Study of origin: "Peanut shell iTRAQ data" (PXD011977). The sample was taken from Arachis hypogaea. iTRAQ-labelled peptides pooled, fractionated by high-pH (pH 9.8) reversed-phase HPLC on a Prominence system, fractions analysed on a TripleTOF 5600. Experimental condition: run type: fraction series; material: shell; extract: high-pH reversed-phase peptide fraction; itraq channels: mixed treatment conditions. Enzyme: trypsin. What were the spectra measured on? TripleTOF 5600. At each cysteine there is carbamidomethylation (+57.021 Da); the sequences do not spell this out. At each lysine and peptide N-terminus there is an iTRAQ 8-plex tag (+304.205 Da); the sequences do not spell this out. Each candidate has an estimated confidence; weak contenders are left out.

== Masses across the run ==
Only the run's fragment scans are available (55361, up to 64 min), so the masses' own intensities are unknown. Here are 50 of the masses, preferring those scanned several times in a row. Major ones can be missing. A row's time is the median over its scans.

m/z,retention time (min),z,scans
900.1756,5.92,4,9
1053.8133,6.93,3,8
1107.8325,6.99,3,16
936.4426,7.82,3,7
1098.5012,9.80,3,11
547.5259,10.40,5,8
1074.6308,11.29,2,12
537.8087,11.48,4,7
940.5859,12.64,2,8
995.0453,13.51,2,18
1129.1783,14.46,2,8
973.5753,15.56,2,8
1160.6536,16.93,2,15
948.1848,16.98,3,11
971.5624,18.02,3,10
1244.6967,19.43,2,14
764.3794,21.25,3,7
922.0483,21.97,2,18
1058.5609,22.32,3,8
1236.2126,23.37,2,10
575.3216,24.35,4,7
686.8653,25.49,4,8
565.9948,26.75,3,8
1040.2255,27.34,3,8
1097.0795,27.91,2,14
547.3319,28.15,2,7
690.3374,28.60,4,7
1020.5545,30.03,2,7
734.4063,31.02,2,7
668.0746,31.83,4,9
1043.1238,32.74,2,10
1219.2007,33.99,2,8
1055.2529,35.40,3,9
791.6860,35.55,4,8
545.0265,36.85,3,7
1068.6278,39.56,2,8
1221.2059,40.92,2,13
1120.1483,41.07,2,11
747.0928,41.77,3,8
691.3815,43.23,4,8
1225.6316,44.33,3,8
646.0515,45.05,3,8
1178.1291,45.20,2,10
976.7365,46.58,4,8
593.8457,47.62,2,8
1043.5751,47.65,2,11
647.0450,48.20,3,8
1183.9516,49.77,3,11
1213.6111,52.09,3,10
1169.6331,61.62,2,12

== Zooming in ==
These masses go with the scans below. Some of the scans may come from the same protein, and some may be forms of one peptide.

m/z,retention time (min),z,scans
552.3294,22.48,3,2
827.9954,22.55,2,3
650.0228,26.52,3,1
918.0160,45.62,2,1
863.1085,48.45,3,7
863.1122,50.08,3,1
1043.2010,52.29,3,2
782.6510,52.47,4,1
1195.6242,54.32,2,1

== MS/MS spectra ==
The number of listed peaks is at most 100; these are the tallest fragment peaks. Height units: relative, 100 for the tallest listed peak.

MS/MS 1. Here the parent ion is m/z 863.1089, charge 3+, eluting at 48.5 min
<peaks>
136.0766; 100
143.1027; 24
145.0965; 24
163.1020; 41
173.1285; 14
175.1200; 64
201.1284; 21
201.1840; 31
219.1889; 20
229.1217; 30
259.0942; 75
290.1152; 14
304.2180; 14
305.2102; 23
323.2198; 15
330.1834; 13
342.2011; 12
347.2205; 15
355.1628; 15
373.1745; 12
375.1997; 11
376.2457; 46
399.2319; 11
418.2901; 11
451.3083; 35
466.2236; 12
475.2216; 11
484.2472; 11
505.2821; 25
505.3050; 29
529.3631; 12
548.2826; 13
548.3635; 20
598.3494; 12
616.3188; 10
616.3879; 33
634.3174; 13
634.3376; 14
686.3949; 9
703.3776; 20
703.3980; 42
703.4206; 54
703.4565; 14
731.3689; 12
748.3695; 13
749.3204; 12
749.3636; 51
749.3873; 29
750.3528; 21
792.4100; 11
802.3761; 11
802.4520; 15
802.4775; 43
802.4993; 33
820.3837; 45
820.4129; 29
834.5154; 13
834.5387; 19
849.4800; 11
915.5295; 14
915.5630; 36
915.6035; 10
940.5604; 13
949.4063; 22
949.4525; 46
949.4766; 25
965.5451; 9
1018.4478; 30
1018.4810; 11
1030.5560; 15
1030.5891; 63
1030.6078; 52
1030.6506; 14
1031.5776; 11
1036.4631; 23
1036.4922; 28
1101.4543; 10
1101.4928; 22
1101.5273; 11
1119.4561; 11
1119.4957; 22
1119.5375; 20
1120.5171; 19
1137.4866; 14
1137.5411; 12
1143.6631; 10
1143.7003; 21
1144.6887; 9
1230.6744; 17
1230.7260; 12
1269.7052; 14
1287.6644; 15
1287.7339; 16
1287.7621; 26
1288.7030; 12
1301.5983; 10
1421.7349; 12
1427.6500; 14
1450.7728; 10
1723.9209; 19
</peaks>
Marked peaks: 136.0766 -> Y immonium, 175.1200 -> y1, 342.2011 -> internal IDL, 373.1745 -> internal GSID, 376.2457 -> b1, 399.2319 -> y3-17, 616.3188 -> b3-18, 616.3879 -> y5, 634.3376 -> b3, 686.3949 -> y6-17, 703.4206 -> y6, 749.3636 -> b4, 792.4100 -> a5, 802.3761 -> b5-18, 802.4775 -> y7, 820.4129 -> b5, 915.5630 -> y8, 949.4525 -> b6, 1018.4478 -> b7-18, 1030.5891 -> y9, 1036.4631 -> b7, 1119.4957 -> b8-18, 1137.5411 -> b8, 1143.6631 -> y10, 1230.7260 -> y11, 1269.7052 -> y12-18, 1287.7339 -> y12, 1450.7728 -> y13
Best match: AEEDAESTYGSIDLVSSIIQR [high, 99%]

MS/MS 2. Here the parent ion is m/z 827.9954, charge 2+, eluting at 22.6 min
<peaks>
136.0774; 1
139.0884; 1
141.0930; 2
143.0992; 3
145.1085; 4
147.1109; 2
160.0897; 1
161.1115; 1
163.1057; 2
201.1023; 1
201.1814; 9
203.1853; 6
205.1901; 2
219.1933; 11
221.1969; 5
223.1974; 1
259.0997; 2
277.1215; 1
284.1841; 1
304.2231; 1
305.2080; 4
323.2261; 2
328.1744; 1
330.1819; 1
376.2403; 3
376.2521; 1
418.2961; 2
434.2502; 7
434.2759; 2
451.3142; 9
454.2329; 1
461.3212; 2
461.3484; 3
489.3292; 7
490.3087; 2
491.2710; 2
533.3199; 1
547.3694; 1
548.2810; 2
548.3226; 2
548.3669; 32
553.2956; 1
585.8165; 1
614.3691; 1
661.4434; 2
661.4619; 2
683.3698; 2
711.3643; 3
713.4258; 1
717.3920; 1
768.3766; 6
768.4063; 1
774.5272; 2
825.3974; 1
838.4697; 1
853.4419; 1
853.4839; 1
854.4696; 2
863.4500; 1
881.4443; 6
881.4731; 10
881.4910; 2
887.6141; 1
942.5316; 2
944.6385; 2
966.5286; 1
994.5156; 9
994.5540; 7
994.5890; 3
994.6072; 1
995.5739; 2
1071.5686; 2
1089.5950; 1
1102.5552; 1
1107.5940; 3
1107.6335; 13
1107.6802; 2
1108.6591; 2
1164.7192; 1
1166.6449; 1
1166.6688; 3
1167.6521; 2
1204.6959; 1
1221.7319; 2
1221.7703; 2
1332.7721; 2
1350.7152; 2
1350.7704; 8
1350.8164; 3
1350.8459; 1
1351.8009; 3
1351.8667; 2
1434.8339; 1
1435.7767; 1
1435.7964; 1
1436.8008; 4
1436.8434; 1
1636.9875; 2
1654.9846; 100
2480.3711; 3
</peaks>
Marked peaks: 136.0774 -> Y immonium, 305.2080 -> tag ion, 434.2502 -> b1, 451.3142 -> y1, 491.2710 -> b2, 548.3669 -> y2, 661.4619 -> y3, 711.3643 -> b4, 768.3766 -> b5, 774.5272 -> y4, 863.4500 -> b6-18, 881.4731 -> b6, 887.6141 -> y5, 944.6385 -> y6, 994.5540 -> b7, 1089.5950 -> b8-18, 1107.6335 -> b8, 1107.6802 -> y7, 1164.7192 -> y8, 1204.6959 -> b9, 1221.7319 -> y9, 1654.9846 -> p
Best match: EGGYGLIIPK [high, 99%]

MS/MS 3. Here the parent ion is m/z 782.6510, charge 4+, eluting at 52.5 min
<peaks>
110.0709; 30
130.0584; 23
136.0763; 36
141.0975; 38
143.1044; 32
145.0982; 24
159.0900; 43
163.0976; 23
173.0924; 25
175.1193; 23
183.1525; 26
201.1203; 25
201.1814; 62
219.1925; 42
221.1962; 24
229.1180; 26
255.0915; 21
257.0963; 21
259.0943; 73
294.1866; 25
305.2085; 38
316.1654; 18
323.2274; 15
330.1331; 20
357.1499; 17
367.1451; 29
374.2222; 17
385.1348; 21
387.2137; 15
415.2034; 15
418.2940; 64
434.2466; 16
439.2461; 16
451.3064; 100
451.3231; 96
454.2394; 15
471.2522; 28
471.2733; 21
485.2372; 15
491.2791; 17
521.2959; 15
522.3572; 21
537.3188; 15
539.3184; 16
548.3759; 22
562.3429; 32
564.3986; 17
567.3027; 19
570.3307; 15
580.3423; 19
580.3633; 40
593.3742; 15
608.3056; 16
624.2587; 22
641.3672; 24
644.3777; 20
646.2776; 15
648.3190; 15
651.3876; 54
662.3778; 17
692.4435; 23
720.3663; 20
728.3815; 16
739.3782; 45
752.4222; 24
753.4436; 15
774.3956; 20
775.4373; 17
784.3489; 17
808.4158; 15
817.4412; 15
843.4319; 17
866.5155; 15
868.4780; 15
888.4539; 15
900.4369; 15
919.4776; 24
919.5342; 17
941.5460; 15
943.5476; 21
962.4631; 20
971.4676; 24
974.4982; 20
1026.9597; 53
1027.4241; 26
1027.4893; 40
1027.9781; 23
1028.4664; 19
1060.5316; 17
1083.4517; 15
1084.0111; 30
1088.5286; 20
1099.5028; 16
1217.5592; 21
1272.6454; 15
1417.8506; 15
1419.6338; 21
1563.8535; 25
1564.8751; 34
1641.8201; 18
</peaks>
Marked peaks: 175.1193 -> y1, 454.2394 -> y4-17, 471.2733 -> y4, 570.3307 -> y5, 641.3672 -> y6, 739.3782 -> b4, 843.4319 -> y8, 900.4369 -> y9, 1088.5286 -> b7, 1217.5592 -> b8
Best match: GTFEFSDELANLTINAEAGDSAVPAQR [fairly high, 90%]

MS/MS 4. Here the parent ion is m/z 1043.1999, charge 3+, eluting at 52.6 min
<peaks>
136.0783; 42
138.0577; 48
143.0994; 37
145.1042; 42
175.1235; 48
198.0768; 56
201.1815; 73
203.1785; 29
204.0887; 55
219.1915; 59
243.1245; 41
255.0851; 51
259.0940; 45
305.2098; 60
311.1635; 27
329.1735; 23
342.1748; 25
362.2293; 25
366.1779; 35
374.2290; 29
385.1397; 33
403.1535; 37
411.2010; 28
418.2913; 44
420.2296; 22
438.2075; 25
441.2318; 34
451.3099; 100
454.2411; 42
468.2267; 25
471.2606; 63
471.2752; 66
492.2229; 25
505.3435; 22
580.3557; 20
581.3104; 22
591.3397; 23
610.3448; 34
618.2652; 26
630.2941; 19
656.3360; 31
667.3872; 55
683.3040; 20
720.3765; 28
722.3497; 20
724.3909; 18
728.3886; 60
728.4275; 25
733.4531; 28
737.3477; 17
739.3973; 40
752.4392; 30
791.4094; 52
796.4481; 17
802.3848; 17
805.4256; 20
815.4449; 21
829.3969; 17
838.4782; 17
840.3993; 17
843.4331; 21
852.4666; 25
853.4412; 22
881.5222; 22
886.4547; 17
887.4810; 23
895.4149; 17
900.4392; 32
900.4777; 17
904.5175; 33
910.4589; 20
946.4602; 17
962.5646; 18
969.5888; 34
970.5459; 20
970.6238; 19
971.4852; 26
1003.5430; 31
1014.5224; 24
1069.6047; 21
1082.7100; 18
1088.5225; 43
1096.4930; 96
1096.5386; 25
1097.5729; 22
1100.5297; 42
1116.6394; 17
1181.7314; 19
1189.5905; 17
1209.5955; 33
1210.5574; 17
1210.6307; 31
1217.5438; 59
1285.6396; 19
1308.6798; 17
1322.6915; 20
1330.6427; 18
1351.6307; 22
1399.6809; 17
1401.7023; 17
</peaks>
Same neutral mass as scan 3, in a different charge state and at about the same time. Recurring here: that scan's b7, b8, y8 and y9.
Marked peaks: 305.2098 -> tag ion, 362.2293 -> b1, 454.2411 -> y4-17, 471.2606 -> y4, 610.3448 -> b3, 728.3886 -> y7, 739.3973 -> b4, 843.4331 -> y8, 886.4547 -> b5, 900.4392 -> y9, 971.4852 -> y10, 1088.5225 -> b7, 1100.5297 -> y11, 1217.5438 -> b8, 1330.6427 -> b9, 1401.7023 -> b10
Best match: GTFEFSDELANLTINAEAGDSAVPAQR [high, 99%]

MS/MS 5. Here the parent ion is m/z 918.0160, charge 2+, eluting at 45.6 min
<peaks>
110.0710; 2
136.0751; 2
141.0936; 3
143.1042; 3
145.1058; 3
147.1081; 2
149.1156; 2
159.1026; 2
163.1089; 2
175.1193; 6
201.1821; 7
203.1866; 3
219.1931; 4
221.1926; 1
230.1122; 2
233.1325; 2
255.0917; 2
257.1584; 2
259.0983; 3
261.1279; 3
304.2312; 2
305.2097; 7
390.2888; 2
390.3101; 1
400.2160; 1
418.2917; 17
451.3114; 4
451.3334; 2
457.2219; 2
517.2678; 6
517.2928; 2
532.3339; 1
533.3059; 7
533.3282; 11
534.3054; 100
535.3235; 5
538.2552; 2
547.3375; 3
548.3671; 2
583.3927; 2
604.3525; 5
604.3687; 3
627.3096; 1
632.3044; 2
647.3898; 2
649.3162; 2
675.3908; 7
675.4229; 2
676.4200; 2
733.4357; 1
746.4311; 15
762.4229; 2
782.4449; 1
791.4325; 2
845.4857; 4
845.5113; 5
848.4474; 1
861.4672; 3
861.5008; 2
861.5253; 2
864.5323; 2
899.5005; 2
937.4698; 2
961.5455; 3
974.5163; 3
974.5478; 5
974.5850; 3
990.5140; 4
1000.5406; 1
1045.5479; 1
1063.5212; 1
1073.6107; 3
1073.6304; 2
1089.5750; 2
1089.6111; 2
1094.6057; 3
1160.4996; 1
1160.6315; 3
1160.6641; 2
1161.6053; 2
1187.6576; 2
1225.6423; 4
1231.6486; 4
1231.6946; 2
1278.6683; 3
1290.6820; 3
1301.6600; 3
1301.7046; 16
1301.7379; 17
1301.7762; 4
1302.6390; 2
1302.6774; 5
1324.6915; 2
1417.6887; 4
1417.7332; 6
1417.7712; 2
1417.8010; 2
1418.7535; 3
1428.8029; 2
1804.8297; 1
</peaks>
Marked peaks: 136.0751 -> Y immonium, 175.1193 -> y1, 257.1584 -> y2-17, 418.2917 -> b1, 517.2678 -> y4-17, 533.3282 -> b2, 534.3054 -> y4, 604.3687 -> b3, 632.3044 -> y5-17, 675.3908 -> b4, 746.4311 -> b5, 762.4229 -> y6, 845.5113 -> b6, 861.4672 -> y7, 974.5478 -> b7, 990.5140 -> y8, 1073.6107 -> b8, 1089.6111 -> y9, 1160.6315 -> y10, 1231.6486 -> y11, 1301.7379 -> b10, 1417.7332 -> y13
Best match: IDAAAVEVLDPYVR [high, 99%]

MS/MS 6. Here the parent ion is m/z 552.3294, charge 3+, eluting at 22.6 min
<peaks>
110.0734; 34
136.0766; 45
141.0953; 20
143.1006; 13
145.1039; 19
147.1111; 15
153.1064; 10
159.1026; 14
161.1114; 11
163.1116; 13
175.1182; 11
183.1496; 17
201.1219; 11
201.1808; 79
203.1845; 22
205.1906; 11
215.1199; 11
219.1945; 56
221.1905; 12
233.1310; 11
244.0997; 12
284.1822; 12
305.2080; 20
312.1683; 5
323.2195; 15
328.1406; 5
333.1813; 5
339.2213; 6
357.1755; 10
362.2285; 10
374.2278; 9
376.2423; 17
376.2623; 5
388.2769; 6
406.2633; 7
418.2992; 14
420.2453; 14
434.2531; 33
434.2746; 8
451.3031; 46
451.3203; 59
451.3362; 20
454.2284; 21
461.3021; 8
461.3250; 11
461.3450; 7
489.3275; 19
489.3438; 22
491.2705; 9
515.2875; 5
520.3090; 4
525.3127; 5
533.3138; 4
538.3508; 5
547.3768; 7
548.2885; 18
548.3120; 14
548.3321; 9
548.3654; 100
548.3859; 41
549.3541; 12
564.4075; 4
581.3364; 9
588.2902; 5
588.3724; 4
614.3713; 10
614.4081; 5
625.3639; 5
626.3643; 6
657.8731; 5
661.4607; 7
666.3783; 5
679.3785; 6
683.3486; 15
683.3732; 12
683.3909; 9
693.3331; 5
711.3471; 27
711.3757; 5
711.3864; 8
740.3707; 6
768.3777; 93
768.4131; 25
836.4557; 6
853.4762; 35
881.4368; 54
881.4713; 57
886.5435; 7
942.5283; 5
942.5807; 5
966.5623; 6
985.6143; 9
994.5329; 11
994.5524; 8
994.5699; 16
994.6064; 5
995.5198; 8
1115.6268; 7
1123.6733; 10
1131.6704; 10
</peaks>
The same neutral mass as scan 2, in a different charge state and at about the same time. Recurring here: that scan's b2, b4, b5, b6, b7, y1, y2 and y3.
Marked peaks: 136.0766 -> Y immonium, 406.2633 -> a1, 434.2531 -> b1, 451.3203 -> y1, 491.2705 -> b2, 520.3090 -> a3, 548.2885 -> b3, 548.3654 -> y2, 661.4607 -> y3, 711.3757 -> b4, 768.3777 -> b5, 853.4762 -> a6, 881.4713 -> b6, 994.5524 -> b7
Best match: EGGYGLIIPK [high, 99%]

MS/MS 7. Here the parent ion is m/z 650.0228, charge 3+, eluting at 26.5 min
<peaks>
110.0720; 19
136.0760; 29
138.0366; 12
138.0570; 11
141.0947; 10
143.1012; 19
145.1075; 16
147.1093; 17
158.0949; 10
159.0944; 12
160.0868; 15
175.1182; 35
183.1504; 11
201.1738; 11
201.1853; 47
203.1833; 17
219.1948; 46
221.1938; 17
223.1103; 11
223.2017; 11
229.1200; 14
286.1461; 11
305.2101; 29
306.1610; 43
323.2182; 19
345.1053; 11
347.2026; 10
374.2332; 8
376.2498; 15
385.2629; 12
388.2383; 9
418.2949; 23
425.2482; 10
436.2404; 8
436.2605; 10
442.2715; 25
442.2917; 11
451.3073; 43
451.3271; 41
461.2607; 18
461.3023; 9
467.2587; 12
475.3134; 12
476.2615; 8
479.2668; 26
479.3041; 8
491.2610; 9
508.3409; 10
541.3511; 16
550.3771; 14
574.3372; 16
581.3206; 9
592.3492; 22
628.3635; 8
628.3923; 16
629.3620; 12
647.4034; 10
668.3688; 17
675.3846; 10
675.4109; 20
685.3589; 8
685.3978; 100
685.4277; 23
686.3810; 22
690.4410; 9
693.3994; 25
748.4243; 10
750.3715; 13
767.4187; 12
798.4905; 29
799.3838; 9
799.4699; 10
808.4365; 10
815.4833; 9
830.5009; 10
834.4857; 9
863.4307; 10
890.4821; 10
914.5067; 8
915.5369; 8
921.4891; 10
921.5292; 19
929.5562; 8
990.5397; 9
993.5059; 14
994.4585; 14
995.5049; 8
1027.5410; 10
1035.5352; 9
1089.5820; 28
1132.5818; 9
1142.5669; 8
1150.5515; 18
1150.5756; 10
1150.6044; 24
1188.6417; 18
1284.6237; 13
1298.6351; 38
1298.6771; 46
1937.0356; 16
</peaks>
Marked peaks: 158.0949 -> y1-17, 175.1182 -> y1, 305.2101 -> tag ion, 385.2629 -> y3, 425.2482 -> y4-17, 442.2715 -> y4, 461.2607 -> b2-18, 479.2668 -> b2, 541.3511 -> y5, 574.3372 -> b3-18, 592.3492 -> b3, 628.3635 -> y6, 668.3688 -> y7-17, 675.4109 -> b4-18, 685.3978 -> y7, 693.3994 -> b4, 798.4905 -> y8, 921.5292 -> b6, 1027.5410 -> y10, 1035.5352 -> b7, 1132.5818 -> b8-18, 1142.5669 -> y11, 1150.5756 -> b8
Best match: SSLTLDNDIGSVGPIR [high, 99%]

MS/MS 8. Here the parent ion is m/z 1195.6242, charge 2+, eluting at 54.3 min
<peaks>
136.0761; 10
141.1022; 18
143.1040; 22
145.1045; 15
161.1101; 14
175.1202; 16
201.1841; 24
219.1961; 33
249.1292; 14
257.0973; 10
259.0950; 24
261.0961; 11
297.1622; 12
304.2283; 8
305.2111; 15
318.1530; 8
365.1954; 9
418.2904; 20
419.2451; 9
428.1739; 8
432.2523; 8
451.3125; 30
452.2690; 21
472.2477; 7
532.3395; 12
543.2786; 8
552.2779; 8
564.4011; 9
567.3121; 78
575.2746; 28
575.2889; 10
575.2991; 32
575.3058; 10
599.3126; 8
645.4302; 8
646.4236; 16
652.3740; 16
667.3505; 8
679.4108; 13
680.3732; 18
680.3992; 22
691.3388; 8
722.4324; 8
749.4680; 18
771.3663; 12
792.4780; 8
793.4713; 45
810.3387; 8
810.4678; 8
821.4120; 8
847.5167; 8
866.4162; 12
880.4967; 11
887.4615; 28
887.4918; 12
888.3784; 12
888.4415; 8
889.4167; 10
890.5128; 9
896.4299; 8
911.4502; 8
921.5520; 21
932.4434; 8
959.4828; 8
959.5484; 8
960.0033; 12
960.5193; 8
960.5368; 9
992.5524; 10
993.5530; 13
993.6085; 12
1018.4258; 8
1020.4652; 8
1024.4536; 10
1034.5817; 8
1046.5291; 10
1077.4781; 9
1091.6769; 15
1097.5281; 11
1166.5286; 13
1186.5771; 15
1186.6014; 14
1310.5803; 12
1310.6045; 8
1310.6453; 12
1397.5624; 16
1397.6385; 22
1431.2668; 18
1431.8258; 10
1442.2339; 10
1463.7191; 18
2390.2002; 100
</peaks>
Marked peaks: 175.1202 -> y1, 567.3121 -> b2, 575.2889 -> y5, 680.3992 -> b3, 793.4713 -> b4, 880.4967 -> b5, 993.6085 -> b6, 1166.5286 -> y10, 1186.6014 -> p-18^2+, 1310.5803 -> y12, 1397.6385 -> y13, 2390.2002 -> p
Best match: FDILSLSGSFMPTDNQGTR [high, 99%]

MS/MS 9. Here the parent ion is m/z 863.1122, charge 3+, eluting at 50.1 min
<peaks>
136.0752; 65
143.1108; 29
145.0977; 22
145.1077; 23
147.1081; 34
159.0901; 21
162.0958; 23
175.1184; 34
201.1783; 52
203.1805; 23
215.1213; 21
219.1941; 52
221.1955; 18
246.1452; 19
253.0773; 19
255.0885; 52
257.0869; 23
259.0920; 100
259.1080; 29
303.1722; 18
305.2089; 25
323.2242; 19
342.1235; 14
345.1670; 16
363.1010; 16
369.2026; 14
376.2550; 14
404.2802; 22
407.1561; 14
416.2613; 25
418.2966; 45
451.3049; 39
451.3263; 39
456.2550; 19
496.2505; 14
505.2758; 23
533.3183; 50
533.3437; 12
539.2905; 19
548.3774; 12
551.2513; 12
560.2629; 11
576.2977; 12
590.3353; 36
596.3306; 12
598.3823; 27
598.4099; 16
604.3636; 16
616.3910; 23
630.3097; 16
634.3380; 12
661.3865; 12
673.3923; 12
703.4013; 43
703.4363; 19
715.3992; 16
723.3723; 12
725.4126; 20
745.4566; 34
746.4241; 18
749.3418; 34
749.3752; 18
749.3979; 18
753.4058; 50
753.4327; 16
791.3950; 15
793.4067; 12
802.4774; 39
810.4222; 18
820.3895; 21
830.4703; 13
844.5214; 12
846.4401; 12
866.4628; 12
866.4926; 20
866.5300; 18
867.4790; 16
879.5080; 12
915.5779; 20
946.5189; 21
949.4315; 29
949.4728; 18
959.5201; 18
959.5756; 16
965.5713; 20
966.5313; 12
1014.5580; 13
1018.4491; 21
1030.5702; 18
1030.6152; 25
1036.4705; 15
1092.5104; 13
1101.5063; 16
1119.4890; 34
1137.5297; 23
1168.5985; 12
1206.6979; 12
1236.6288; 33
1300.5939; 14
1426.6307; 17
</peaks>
The same precursor as scan 1, but 2 min later. The peaks in common include scan 1's b4, b6, b7, b8, y1, y7, y8 and y9.
Marked peaks: 136.0752 -> Y immonium, 175.1184 -> y1, 303.1722 -> y2, 376.2550 -> b1, 416.2613 -> y3, 634.3380 -> b3, 703.4013 -> y6, 749.3752 -> b4, 802.4774 -> y7, 820.3895 -> b5, 915.5779 -> y8, 949.4315 -> b6, 1018.4491 -> b7-18, 1030.5702 -> y9, 1036.4705 -> b7, 1119.4890 -> b8-18, 1137.5297 -> b8, 1300.5939 -> b9, 1426.6307 -> b11-18
Best match: AEEDAESTYGSIDLVSSIIQR [high, 99%]

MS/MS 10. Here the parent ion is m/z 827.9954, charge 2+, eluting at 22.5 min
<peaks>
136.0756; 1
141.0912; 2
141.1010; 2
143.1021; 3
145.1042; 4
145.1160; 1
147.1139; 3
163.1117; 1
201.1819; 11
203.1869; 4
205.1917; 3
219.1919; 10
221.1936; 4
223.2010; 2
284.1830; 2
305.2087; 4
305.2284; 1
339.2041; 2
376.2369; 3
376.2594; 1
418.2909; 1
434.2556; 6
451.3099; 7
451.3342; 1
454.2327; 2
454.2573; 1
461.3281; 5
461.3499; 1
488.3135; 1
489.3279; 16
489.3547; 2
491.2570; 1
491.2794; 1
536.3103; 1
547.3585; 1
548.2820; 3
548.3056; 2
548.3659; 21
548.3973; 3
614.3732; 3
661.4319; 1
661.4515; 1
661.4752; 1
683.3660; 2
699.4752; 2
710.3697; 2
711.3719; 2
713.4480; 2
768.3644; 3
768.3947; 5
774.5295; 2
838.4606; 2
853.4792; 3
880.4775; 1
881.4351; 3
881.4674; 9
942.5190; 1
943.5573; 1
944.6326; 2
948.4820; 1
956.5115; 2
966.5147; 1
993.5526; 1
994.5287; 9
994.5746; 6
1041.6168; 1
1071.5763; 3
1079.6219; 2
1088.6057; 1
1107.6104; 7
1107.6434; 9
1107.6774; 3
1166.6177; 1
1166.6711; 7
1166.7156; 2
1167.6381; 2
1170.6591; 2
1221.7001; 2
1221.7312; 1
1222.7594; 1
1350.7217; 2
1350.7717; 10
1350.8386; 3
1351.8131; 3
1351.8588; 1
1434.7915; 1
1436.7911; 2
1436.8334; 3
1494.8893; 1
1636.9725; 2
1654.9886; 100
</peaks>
Same precursor as scan 2 and at about the same time. Shared peaks include scan 2's b6, b8, y1, y2, y3, y4, y6 and y9.
Marked peaks: 136.0756 -> Y immonium, 434.2556 -> b1, 451.3099 -> y1, 491.2794 -> b2, 548.3056 -> b3, 548.3659 -> y2, 661.4515 -> y3, 683.3660 -> a4, 711.3719 -> b4, 768.3947 -> b5, 774.5295 -> y4, 881.4674 -> b6, 944.6326 -> y6, 1107.6434 -> b8, 1221.7312 -> y9, 1654.9886 -> p
Best match: EGGYGLIIPK [high, 99%]

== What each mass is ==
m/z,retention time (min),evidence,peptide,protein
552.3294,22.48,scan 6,EGGYGLIIPK,Sigma 54 modulation/S30EA ribosomal protein C-terminal domain-containing protein (A0A444X4A7)
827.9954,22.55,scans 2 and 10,EGGYGLIIPK,Sigma 54 modulation/S30EA ribosomal protein C-terminal domain-containing protein (A0A444X4A7)
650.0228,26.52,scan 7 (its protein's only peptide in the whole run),SSLTLDNDIGSVGPIR,Nuclear pore complex protein (A0A445BGY9) (rests on one peptide)
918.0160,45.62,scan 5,IDAAAVEVLDPYVR,C2H2-type domain-containing protein (A0A444XZR6)
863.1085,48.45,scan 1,AEEDAESTYGSIDLVSSIIQR,Sigma 54 modulation/S30EA ribosomal protein C-terminal domain-containing protein (A0A444X4A7)
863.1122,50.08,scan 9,AEEDAESTYGSIDLVSSIIQR,Sigma 54 modulation/S30EA ribosomal protein C-terminal domain-containing protein (A0A444X4A7)
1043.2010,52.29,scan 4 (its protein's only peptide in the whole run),GTFEFSDELANLTINAEAGDSAVPAQR,Beta-adaptin-like protein (A0A445B4A4) (rests on one peptide)
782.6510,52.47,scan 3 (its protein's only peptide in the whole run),GTFEFSDELANLTINAEAGDSAVPAQR,Beta-adaptin-like protein (A0A445B4A4) (rests on one peptide)
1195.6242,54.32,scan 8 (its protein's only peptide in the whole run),FDILSLSGSFMPTDNQGTR,AT-hook motif nuclear-localized protein (A0A445E6F4) (rests on one peptide)

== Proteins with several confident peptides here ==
- Scans 1, 2, 6, 9 and 10: 2 peptides of Sigma 54 modulation/S30EA ribosomal protein C-terminal domain-containing protein (Ahy_B10g103877, A0A444X4A7). These scans cover residues 147-167 and 263-272 of its 295 residues.